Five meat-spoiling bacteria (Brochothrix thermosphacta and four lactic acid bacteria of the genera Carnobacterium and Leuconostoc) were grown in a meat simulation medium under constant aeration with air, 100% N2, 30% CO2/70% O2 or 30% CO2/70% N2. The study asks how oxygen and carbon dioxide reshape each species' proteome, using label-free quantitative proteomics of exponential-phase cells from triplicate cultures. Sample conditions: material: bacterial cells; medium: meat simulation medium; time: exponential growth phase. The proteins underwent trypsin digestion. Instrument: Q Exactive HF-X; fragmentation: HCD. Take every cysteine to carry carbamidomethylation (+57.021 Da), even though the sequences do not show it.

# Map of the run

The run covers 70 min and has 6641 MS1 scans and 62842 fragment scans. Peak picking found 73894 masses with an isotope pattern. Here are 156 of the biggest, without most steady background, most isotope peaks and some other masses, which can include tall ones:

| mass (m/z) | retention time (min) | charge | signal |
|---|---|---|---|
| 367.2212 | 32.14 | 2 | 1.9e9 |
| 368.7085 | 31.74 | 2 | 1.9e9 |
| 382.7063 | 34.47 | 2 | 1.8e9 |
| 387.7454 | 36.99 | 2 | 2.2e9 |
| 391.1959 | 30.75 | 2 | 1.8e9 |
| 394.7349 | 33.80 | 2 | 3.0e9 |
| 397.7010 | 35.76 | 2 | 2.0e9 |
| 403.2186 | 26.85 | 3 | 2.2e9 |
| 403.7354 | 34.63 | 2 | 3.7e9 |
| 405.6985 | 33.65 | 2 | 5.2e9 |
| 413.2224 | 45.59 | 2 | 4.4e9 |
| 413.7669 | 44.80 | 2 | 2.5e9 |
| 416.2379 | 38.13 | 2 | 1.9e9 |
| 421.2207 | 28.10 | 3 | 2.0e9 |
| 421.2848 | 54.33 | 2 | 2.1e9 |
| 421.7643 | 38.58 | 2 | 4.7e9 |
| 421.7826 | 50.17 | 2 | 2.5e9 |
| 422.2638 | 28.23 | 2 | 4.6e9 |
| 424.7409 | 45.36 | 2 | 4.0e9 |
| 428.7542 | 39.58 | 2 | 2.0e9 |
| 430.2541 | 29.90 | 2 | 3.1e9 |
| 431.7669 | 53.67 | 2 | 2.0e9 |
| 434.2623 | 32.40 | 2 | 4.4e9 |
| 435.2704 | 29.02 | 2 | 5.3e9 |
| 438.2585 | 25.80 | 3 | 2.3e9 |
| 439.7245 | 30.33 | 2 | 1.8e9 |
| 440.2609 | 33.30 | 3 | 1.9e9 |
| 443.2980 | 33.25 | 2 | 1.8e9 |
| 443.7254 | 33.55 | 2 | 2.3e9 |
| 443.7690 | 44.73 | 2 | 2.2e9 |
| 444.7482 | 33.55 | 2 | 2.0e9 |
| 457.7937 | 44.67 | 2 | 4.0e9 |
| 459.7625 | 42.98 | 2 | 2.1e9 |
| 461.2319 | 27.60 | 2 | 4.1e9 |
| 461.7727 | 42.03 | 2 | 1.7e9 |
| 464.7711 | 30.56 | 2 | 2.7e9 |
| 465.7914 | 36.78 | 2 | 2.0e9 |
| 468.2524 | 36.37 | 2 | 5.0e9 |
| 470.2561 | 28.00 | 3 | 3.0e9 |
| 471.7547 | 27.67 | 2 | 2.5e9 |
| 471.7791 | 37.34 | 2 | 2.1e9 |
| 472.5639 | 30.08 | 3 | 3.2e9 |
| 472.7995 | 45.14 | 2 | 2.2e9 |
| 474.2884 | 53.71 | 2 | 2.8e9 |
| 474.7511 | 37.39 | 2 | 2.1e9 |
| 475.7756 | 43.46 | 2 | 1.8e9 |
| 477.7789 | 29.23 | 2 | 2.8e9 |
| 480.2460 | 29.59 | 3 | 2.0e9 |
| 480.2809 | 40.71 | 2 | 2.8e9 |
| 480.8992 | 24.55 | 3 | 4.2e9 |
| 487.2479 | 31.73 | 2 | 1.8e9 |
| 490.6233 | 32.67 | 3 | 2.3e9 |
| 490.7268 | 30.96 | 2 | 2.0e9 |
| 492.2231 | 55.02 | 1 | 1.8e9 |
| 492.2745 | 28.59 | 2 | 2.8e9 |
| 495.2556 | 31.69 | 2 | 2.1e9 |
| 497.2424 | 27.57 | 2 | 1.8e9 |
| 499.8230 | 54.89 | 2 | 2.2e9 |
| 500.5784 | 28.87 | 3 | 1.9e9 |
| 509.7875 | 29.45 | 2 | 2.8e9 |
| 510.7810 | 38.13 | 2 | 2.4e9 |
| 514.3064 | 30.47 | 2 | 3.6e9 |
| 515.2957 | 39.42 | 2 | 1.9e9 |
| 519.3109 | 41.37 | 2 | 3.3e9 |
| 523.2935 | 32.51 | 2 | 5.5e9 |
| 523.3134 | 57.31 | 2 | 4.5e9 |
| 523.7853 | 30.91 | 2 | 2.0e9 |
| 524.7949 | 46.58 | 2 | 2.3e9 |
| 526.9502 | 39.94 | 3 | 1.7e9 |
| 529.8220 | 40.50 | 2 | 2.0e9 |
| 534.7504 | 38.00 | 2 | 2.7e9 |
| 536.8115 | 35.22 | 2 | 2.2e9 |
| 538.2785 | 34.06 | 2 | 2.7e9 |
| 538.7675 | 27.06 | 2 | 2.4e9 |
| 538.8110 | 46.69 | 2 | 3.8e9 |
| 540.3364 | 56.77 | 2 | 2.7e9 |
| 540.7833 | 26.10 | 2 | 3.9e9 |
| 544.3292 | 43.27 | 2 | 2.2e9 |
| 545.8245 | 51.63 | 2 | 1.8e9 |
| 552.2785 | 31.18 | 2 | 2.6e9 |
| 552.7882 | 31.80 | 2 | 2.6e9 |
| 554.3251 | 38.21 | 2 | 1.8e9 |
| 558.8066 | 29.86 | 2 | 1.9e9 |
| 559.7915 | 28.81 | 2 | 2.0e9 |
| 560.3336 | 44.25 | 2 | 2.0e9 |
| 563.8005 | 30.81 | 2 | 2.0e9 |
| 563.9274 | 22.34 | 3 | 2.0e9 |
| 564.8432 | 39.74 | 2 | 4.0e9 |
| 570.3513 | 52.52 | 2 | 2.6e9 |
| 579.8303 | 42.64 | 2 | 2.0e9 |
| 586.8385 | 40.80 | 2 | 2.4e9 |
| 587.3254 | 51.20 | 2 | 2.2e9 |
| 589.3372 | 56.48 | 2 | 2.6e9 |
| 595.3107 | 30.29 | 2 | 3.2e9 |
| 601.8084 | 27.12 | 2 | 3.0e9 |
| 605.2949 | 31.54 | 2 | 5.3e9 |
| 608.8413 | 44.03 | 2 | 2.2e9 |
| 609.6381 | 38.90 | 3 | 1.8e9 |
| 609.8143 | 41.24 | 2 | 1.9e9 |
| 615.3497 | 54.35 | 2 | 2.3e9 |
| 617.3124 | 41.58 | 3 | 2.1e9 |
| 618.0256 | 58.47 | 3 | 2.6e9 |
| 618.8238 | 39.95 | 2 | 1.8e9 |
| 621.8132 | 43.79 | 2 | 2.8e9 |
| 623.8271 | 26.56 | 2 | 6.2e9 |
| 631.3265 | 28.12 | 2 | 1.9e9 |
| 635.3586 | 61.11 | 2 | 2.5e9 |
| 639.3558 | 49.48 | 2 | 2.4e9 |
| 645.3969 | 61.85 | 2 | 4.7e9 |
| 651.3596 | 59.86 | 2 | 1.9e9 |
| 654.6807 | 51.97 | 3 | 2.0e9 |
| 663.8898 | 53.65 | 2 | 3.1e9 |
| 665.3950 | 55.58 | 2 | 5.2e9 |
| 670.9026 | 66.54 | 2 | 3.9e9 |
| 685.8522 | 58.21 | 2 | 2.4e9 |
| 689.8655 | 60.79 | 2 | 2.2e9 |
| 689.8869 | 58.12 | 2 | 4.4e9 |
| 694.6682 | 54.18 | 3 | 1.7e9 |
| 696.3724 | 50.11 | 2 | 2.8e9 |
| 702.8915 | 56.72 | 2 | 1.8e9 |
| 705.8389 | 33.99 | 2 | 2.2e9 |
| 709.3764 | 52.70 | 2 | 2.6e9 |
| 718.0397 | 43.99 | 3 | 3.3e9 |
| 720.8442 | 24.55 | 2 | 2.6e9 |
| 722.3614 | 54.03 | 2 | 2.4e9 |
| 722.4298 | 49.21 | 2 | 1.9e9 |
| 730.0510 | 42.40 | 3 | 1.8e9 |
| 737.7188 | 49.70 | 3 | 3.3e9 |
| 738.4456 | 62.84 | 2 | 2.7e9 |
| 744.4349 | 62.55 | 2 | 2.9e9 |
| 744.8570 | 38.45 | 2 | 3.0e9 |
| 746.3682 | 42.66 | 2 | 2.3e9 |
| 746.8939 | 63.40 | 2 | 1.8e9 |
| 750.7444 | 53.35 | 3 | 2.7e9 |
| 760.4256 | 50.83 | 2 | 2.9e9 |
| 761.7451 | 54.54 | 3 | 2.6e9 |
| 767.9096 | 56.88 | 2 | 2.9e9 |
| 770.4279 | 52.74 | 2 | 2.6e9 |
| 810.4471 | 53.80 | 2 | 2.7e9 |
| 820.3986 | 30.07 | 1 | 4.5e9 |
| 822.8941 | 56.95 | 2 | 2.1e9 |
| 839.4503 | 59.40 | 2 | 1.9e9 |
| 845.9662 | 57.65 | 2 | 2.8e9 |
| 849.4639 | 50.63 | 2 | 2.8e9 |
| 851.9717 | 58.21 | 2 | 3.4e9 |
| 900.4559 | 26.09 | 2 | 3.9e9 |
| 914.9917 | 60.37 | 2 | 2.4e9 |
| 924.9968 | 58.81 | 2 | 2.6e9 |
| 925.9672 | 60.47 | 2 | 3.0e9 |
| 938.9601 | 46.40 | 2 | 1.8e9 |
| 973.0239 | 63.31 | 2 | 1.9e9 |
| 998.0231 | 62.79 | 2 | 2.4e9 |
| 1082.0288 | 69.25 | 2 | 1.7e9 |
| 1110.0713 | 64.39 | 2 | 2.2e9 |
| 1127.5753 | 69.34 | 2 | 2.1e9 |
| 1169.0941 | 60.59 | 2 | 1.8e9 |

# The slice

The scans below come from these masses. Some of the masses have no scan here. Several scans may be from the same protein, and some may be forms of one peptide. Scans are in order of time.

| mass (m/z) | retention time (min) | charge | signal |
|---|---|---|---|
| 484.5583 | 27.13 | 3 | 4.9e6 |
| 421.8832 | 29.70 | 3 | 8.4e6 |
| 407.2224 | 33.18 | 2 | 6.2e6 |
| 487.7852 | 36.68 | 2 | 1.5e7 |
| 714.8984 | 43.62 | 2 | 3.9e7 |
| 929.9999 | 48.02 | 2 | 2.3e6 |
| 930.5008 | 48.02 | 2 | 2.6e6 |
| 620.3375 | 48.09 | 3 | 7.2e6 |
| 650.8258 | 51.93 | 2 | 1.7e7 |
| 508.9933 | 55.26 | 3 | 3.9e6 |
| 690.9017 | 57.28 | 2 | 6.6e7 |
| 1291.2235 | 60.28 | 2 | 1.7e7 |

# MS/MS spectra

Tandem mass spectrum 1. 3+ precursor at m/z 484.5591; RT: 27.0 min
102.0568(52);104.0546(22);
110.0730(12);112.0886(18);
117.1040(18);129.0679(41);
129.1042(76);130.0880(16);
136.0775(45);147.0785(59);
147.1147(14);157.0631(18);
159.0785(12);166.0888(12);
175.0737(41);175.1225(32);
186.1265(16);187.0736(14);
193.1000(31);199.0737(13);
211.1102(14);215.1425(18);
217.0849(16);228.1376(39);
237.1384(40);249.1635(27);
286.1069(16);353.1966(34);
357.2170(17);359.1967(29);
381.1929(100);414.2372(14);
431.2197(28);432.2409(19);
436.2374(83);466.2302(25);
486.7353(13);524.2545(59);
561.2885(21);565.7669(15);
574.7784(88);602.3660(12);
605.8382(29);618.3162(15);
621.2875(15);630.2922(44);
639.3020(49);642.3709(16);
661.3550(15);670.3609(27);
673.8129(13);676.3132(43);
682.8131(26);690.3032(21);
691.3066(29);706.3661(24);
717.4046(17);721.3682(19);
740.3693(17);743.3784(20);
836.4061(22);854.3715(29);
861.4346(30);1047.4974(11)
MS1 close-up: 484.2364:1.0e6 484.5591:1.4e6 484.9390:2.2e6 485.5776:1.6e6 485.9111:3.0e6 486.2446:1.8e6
Putative peptide: SSETGEGKDEAWR - confident
From: Probable GTP-binding protein EngB (yihA, A0AAW9K4M4)
Annotation: 175.1225 = y1+, 432.2409 = y3+, 561.2885 = y4+, 676.3132 = y5+, 861.4346 = y7+, 431.2197 = y7++, 1047.4974 = y9+, 524.2545 = y9++, 574.7784 = y10++, 639.3020 = y11++, 682.8131 = y12++, 175.0737 = b2+, 486.7353 = y8-H2O++, 565.7669 = y10-H2O++, 630.2922 = y11-H2O++, 673.8129 = y12-H2O++, 157.0631 = b2-H2O+, 286.1069 = b3-H2O+, 147.0785 = a2+, 102.0568 = Imm-E, 112.0886 = Imm-R-NH3

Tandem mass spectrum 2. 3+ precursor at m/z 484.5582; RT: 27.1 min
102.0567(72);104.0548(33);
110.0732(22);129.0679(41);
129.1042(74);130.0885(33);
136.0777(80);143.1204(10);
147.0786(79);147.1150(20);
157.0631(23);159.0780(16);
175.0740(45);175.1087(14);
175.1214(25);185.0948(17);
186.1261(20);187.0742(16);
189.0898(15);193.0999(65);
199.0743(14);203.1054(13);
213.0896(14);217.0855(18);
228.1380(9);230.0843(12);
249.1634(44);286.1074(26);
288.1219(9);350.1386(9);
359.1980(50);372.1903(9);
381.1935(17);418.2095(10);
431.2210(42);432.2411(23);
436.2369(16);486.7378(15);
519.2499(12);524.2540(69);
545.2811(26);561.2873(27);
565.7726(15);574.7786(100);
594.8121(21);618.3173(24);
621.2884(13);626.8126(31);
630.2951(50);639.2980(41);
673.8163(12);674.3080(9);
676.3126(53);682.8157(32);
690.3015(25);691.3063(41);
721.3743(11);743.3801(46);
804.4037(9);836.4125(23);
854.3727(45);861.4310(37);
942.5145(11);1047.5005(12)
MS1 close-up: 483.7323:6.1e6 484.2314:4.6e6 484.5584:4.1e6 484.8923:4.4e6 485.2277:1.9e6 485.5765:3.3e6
The same precursor as scan 1 and at about the same time. The peaks in common include that scan's y5+, y7+, y7++, y9+, y9++, y10++, y11++ and y12++.
Putative peptide: SSETGEGKDEAWR - confident
From: Probable GTP-binding protein EngB (yihA, A0AAW9K4M4)
Annotation: 175.1214 = y1+, 432.2411 = y3+, 561.2873 = y4+, 676.3126 = y5+, 804.4037 = y6+, 861.4310 = y7+, 431.2210 = y7++, 1047.5005 = y9+, 524.2540 = y9++, 574.7786 = y10++, 639.2980 = y11++, 682.8157 = y12++, 175.0740 = b2+, 486.7378 = y8-H2O++, 565.7726 = y10-H2O++, 630.2951 = y11-H2O++, 673.8163 = y12-H2O++, 674.3080 = y12-NH3++, 157.0631 = b2-H2O+, 286.1074 = b3-H2O+, 147.0786 = a2+, 288.1219 = internal-ETG, 372.1903 = internal-GEGK, 102.0567 = Imm-E

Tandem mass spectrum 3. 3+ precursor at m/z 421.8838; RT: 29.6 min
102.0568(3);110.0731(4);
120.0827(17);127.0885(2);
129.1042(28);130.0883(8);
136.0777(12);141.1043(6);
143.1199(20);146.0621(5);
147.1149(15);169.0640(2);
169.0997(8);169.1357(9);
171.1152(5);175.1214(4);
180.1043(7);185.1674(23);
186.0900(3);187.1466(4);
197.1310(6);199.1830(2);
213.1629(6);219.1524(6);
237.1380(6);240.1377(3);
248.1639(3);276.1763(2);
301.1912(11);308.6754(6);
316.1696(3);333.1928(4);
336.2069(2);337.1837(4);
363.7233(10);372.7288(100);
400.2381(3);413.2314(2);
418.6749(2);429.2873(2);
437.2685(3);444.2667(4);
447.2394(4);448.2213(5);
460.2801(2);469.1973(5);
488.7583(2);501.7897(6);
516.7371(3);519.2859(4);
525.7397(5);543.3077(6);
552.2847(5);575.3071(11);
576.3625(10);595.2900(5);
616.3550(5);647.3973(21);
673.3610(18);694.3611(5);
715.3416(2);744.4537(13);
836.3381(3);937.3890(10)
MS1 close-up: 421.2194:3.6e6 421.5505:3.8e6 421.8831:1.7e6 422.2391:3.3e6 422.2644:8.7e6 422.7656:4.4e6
Putative peptide: not identified

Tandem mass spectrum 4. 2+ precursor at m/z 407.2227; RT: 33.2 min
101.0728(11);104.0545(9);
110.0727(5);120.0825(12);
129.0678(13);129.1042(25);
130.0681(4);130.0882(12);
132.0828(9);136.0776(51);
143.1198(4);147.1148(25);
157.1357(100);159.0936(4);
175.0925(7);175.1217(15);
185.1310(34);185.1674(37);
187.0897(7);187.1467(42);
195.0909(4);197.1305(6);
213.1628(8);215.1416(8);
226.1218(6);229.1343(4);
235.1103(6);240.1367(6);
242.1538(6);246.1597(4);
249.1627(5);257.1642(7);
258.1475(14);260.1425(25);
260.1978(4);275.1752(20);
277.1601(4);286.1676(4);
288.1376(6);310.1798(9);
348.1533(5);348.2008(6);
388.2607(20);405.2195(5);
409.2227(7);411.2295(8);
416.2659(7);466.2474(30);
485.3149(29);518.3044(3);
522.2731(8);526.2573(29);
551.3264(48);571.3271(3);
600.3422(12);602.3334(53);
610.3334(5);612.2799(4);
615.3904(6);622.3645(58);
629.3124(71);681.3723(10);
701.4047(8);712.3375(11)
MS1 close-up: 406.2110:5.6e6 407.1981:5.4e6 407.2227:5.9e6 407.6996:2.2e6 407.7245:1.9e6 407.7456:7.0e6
Putative peptide: AIYGYAR - confident
From: Resolvase protein (BN424_pa0056, A0A1Z5AXC2)
Annotation: 175.1217 = y1+, 246.1597 = y2+, 409.2227 = y3+, 466.2474 = y4+, 629.3124 = y5+, 185.1310 = b2+, 348.2008 = b3+, 405.2195 = b4+, 229.1343 = y2-NH3+, 612.2799 = y5-NH3+, 157.1357 = a2+, 136.0776 = Imm-Y

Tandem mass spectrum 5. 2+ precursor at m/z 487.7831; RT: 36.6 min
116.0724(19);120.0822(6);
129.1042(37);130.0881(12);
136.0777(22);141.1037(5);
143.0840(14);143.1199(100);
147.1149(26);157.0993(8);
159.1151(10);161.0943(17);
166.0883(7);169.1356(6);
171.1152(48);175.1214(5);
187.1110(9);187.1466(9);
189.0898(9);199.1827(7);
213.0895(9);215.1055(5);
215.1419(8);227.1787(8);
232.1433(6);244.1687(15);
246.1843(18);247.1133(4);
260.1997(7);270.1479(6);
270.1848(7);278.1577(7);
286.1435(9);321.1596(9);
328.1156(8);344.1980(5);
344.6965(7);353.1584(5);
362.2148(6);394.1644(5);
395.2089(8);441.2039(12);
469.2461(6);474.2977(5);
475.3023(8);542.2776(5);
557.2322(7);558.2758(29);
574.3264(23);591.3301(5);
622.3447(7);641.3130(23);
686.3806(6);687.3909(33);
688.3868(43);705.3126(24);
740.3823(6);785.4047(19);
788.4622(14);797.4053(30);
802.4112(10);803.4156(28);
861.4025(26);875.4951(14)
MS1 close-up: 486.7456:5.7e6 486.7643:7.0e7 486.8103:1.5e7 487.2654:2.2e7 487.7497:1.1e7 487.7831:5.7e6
Putative peptide: VSTLGQELK - fairly confident
From: Resolvase protein (BN424_pa0056, A0A1Z5AXC2)
Annotation: 147.1149 = y1+, 260.1997 = y2+, 574.3264 = y5+, 788.4622 = y7+, 875.4951 = y8+, 187.1110 = b2+, 129.1042 = y1-H2O+, 130.0881 = y1-NH3+, 270.1479 = b3-H2O+, 159.1151 = a2+

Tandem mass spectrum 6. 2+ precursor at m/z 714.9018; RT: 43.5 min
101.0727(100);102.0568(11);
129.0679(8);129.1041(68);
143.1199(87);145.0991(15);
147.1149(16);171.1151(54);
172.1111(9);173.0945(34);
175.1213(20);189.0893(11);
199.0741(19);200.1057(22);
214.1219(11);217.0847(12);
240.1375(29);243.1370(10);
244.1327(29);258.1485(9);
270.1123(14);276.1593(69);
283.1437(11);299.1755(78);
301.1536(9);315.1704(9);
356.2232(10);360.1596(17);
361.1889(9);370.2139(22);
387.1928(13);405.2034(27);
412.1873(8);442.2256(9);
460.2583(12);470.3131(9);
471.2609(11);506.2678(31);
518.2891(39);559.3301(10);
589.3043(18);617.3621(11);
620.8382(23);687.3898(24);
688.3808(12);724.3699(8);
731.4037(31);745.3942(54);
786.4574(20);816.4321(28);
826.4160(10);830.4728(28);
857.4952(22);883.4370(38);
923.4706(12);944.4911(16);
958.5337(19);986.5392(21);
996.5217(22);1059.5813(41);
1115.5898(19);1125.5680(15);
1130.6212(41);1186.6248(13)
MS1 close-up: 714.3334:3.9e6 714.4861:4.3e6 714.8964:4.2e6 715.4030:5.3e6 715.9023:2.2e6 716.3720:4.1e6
Putative peptide: GLQATQVNVLEKE - confident
From: Cold shock domain-containing protein (RAK27_17735, A0AAW9K3Z0)
Annotation: 276.1593 = y2+, 405.2034 = y3+, 518.2891 = y4+, 617.3621 = y5+, 731.4037 = y6+, 830.4728 = y7+, 958.5337 = y8+, 1059.5813 = y9+, 1130.6212 = y10+, 171.1151 = b2+, 299.1755 = b3+, 370.2139 = b4+, 471.2609 = b5+, 258.1485 = y2-H2O+, 387.1928 = y3-H2O+, 620.8382 = y11-H2O++, 143.1199 = a2+, 283.1437 = internal-QAT-H2O, 301.1536 = internal-QAT, 101.0727 = Imm-Q, 102.0568 = Imm-E
Likely co-fragmented peptide: TAAAEEAVQEAAIR, charge 2, m/z 715.38; its peaks: 173.0945 = b2+, 175.1213 = y1+, 244.1327 = b3+, 315.1704 = b4+, 559.3301 = y5+, 687.3898 = y6+, 786.4574 = y7+, 857.4952 = y8+, 986.5392 = y9+, 1115.5898 = y10+, 1186.6248 = y11+

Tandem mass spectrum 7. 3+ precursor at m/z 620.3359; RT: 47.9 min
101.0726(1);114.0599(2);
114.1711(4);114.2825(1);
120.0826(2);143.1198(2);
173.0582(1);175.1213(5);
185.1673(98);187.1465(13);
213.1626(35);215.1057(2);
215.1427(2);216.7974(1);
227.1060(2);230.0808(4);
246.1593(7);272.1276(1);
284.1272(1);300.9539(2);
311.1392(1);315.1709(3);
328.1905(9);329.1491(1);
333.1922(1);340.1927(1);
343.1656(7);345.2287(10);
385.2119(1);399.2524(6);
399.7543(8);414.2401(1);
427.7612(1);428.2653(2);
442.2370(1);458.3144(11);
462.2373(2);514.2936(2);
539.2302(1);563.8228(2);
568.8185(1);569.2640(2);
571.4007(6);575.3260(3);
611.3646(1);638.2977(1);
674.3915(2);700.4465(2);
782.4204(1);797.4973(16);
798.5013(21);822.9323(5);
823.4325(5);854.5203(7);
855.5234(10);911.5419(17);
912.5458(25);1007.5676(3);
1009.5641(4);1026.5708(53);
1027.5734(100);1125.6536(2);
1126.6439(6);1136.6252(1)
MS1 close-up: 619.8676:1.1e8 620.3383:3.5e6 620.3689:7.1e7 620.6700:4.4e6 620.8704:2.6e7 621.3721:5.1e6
Putative peptide: TLSEGQHVSFVVLEGTR - fairly confident
From: Cold shock domain-containing protein (RAK27_17735, A0AAW9K3Z0)
Annotation: 175.1213 = y1+, 333.1922 = y3+, 462.2373 = y4+, 575.3260 = y5+, 674.3915 = y6+, 1007.5676 = y9+, 822.9323 = y15++, 215.1427 = b2+, 187.1465 = a2+, 101.0726 = Imm-Q, 120.0826 = Imm-F, 823.4325 = y15++ 13C

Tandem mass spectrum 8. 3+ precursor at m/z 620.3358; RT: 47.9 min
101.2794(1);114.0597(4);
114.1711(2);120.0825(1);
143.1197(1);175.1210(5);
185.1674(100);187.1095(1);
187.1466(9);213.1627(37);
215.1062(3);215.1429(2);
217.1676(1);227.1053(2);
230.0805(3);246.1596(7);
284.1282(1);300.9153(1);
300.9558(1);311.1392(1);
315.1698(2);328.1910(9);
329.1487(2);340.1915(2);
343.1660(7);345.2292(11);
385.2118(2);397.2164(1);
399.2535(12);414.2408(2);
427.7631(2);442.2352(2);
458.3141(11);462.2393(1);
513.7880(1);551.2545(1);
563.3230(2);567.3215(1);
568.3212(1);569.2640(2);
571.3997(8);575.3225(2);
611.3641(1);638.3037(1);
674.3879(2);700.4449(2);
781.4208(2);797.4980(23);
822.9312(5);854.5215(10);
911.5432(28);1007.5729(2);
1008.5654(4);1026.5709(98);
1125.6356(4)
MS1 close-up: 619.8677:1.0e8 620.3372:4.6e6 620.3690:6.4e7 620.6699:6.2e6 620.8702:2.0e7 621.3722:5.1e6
The same precursor as scan 7 and at about the same time. Shared peaks include that scan's b2+, y1+, y4+, y5+, y6+, y9+ and y15++.
Putative peptide: TLSEGQHVSFVVLEGTR - fairly confident
From: Cold shock domain-containing protein (RAK27_17735, A0AAW9K3Z0)
Annotation: 175.1210 = y1+, 462.2393 = y4+, 575.3225 = y5+, 674.3879 = y6+, 1007.5729 = y9+, 822.9312 = y15++, 215.1429 = b2+, 187.1466 = a2+, 120.0825 = Imm-F

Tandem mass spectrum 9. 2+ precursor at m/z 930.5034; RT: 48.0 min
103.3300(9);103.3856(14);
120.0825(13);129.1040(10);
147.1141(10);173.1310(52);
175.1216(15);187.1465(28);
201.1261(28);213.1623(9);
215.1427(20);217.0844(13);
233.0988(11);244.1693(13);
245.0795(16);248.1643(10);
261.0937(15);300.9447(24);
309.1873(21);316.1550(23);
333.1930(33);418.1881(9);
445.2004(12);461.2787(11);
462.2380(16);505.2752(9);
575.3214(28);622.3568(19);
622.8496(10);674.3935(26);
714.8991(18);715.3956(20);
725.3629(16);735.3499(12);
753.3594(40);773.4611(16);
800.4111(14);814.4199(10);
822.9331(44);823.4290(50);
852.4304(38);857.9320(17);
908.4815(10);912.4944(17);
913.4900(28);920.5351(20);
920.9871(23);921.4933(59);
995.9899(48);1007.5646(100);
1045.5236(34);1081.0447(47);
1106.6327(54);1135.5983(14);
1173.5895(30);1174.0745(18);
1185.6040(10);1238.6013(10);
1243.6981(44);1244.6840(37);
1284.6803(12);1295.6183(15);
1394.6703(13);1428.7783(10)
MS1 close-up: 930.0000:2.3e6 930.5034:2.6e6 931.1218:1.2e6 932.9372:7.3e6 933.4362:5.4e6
Putative peptide: TLSEGQHVSFVVLEGTR picked at isotope +1 - confident
From: Cold shock domain-containing protein (RAK27_17735, A0AAW9K3Z0)
Annotation: 175.1216 = y1+, 333.1930 = y3+, 462.2380 = y4+, 575.3214 = y5+, 674.3935 = y6+, 773.4611 = y7+, 920.5351 = y8+, 1007.5646 = y9+, 1106.6327 = y10+, 1243.6981 = y11+, 622.3568 = y11++, 1428.7783 = y13+, 714.8991 = y13++, 822.9331 = y15++, 215.1427 = b2+, 753.3594 = b7+, 852.4304 = b8+, 1185.6040 = b11+, 1284.6803 = b12+, 814.4199 = y15-NH3++, 735.3499 = b7-H2O+, 187.1465 = a2+, 920.9871 = precursor-H2O++, 921.4933 = precursor-NH3++, 173.1310 = internal-LS-CO, 201.1261 = internal-LS, 213.1623 = internal-VL, 217.0844 = internal-SE, 120.0825 = Imm-F, 715.3956 = y13++ 13C, 823.4290 = y15++ 13C

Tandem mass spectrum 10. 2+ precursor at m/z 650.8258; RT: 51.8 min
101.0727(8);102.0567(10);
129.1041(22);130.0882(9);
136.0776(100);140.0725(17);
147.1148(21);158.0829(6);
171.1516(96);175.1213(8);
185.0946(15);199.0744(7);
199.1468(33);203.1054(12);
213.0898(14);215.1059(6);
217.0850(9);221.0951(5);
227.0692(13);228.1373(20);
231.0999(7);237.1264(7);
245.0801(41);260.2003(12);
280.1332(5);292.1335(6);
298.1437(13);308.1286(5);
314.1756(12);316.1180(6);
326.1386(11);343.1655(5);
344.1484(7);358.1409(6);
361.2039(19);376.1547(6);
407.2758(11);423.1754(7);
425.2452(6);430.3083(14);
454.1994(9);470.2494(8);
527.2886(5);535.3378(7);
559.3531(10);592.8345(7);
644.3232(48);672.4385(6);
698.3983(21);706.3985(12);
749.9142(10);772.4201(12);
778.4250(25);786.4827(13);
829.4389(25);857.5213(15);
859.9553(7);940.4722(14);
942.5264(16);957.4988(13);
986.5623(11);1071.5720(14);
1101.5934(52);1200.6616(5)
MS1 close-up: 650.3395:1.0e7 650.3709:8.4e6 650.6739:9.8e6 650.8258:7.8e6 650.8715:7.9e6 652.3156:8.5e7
Putative peptide: EDVQMYQFLK - confident
From: Probable GTP-binding protein EngB (yihA, A0AAW9K4M4)
Annotation: 147.1148 = y1+, 260.2003 = y2+, 698.3983 = y5+, 829.4389 = y6+, 957.4988 = y7+, 245.0801 = b2+, 344.1484 = b3+, 129.1041 = y1-H2O+, 130.0882 = y1-NH3+, 940.4722 = y7-NH3+, 227.0692 = b2-H2O+, 326.1386 = b3-H2O+, 454.1994 = b4-H2O+, 102.0567 = a1+, 217.0850 = a2+, 343.1655 = internal-DVQ, 423.1754 = internal-QMY, 101.0727 = Imm-Q, 136.0776 = Imm-Y
Likely co-fragmented peptide: VVDEANLEGLIK, charge 2, m/z 650.37; its peaks: 199.1468 = b2+, 314.1756 = b3+, 430.3083 = y4+, 559.3531 = y5+, 672.4385 = y6+, 786.4827 = y7+, 857.5213 = y8+, 986.5623 = y9+, 1101.5934 = y10+, 1200.6616 = y11+

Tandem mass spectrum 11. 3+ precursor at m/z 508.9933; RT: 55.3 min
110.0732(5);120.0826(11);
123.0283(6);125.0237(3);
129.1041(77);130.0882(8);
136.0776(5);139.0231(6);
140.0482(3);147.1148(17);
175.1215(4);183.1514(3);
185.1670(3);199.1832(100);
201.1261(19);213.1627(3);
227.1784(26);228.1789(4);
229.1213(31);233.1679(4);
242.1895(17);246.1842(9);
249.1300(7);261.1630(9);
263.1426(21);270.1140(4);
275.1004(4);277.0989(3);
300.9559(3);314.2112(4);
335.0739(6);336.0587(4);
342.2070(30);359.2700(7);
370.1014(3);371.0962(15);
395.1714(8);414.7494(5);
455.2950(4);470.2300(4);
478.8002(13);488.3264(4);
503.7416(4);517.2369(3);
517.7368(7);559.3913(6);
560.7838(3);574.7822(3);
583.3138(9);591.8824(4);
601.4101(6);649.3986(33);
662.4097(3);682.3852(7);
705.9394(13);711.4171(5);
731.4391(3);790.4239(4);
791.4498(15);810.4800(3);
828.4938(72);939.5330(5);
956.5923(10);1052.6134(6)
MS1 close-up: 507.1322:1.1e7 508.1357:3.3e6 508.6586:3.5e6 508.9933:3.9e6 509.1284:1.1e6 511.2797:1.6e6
Putative peptide: LLDLLKPGDTVLVK picked at isotope +1 - confident
From: Resolvase protein (BN424_pa0056, A0A1Z5AXC2)
Annotation: 147.1148 = y1+, 246.1842 = y2+, 359.2700 = y3+, 559.3913 = y5+, 731.4391 = y7+, 828.4938 = y8+, 414.7494 = y8++, 956.5923 = y9+, 478.8002 = y9++, 591.8824 = y11++, 649.3986 = y12++, 705.9394 = y13++, 227.1784 = b2+, 342.2070 = b3+, 455.2950 = b4+, 129.1041 = y1-H2O+, 130.0882 = y1-NH3+, 810.4800 = y8-H2O+, 199.1832 = a2+, 314.2112 = a3+, 185.1670 = internal-VL-CO, 201.1261 = internal-TV, 213.1627 = internal-VL, 229.1213 = internal-LD, 242.1895 = internal-LK, 270.1140 = internal-PGD, 470.2300 = internal-PGDTV, 583.3138 = internal-PGDTVL, 228.1789 = b2+ 13C

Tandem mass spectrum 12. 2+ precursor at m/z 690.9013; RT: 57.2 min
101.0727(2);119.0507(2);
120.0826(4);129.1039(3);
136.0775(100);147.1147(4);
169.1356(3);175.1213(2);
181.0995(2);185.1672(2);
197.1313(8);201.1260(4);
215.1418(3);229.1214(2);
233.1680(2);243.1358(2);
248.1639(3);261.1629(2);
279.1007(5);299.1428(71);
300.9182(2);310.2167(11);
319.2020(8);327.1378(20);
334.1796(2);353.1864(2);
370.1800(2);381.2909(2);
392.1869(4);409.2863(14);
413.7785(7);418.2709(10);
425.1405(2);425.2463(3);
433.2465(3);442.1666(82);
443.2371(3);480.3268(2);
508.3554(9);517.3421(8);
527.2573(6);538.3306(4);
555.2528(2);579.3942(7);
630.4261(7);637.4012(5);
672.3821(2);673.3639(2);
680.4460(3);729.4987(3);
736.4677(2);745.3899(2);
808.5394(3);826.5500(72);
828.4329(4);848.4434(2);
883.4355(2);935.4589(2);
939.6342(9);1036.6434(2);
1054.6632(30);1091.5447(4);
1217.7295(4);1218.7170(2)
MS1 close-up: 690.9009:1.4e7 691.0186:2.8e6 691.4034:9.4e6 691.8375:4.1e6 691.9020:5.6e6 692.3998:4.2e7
Putative peptide: YYDLPVIVVATK - confident
From: Probable GTP-binding protein EngB (yihA, A0AAW9K4M4)
Annotation: 147.1147 = y1+, 248.1639 = y2+, 319.2020 = y3+, 418.2709 = y4+, 517.3421 = y5+, 630.4261 = y6+, 729.4987 = y7+, 826.5500 = y8+, 413.7785 = y8++, 939.6342 = y9+, 1054.6632 = y10+, 1217.7295 = y11+, 327.1378 = b2+, 442.1666 = b3+, 555.2528 = b4+, 129.1039 = y1-H2O+, 808.5394 = y8-H2O+, 299.1428 = a2+, 527.2573 = a4+, 169.1356 = internal-PV-CO, 197.1313 = internal-PV, 201.1260 = internal-DL-CO, 229.1214 = internal-DL, 279.1007 = internal-YD, 310.2167 = internal-LPV, 392.1869 = internal-YDL, 409.2863 = internal-PVIV, 425.2463 = internal-DLPV, 508.3554 = internal-PVIVV, 579.3942 = internal-PVIVVA, 136.0775 = Imm-Y

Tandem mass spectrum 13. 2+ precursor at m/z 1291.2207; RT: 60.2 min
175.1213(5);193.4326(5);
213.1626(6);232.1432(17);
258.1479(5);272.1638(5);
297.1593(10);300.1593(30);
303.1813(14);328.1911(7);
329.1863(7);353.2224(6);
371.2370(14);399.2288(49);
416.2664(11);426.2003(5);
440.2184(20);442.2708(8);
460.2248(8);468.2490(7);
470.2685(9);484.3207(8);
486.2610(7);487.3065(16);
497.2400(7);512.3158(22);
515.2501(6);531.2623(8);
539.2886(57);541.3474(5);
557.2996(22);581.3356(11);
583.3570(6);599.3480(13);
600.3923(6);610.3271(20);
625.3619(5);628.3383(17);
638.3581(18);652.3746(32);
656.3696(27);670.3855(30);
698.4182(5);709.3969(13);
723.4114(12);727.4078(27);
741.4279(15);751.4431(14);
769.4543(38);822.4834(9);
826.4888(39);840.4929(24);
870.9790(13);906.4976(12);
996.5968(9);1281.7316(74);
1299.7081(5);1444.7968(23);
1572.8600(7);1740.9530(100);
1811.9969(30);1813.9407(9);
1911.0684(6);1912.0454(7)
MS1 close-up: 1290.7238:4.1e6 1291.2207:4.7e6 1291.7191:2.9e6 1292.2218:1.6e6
Putative peptide: ADIVISAVAPAQYPSTGLPEIALAGR picked at isotope +1 - confident
From: Probable GTP-binding protein EngB (yihA, A0AAW9K4M4)
Annotation: 175.1213 = y1+, 232.1432 = y2+, 303.1813 = y3+, 416.2664 = y4+, 487.3065 = y5+, 600.3923 = y6+, 826.4888 = y8+, 996.5968 = y10+, 1281.7316 = y13+, 1444.7968 = y14+, 1572.8600 = y15+, 1740.9530 = y17+, 870.9790 = y17++, 1811.9969 = y18+, 906.4976 = y18++, 1911.0684 = y19+, 300.1593 = b3+, 399.2288 = b4+, 512.3158 = b5+, 599.3480 = b6+, 670.3855 = b7+, 769.4543 = b8+, 840.4929 = b9+, 1299.7081 = b13+, 581.3356 = b6-H2O+, 652.3746 = b7-H2O+, 751.4431 = b8-H2O+, 822.4834 = b9-H2O+, 272.1638 = a3+, 484.3207 = a5+, 213.1626 = internal-IV, 258.1479 = internal-SAV, 297.1593 = internal-PAQ, 328.1911 = internal-DIV, 329.1863 = internal-SAVA, 460.2248 = internal-PAQY

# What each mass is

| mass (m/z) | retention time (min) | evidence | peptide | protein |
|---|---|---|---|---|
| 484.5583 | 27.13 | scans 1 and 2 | SSETGEGKDEAWR | yihA |
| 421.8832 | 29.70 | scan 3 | unlabelled | - |
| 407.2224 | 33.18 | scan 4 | AIYGYAR | Resolvase protein (A0A1Z5AXC2) |
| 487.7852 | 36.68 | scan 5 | VSTLGQELK | Resolvase protein (A0A1Z5AXC2) |
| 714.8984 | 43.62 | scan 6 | GLQATQVNVLEKE | Cold shock domain-containing protein (A0AAW9K3Z0) |
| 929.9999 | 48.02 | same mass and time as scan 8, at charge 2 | TLSEGQHVSFVVLEGTR | Cold shock domain-containing protein (A0AAW9K3Z0) |
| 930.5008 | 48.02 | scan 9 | TLSEGQHVSFVVLEGTR picked at isotope +1 | Cold shock domain-containing protein (A0AAW9K3Z0) |
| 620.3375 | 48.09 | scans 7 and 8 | TLSEGQHVSFVVLEGTR | Cold shock domain-containing protein (A0AAW9K3Z0) |
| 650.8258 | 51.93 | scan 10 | EDVQMYQFLK | yihA |
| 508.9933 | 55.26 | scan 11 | LLDLLKPGDTVLVK picked at isotope +1 | Resolvase protein (A0A1Z5AXC2) |
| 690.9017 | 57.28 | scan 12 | YYDLPVIVVATK | yihA |
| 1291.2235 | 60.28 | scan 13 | ADIVISAVAPAQYPSTGLPEIALAGR picked at isotope +1 | yihA |

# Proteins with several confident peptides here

- Scans 1, 2, 10, 12 and 13: 4 peptides of Probable GTP-binding protein EngB (yihA, A0AAW9K4M4). These scans cover residues 6-31, 122-143 and 175-187 of its 195 residues.
- Scans 4, 5 and 11: 3 peptides of Resolvase protein (BN424_pa0056, A0A1Z5AXC2). These scans cover residues 2-17 and 50-63 of its 203 residues.
- Scans 6, 7, 8 and 9: 2 peptides of Cold shock domain-containing protein (RAK27_17735, A0AAW9K3Z0). These scans cover residues 40-69 of its 69 residues.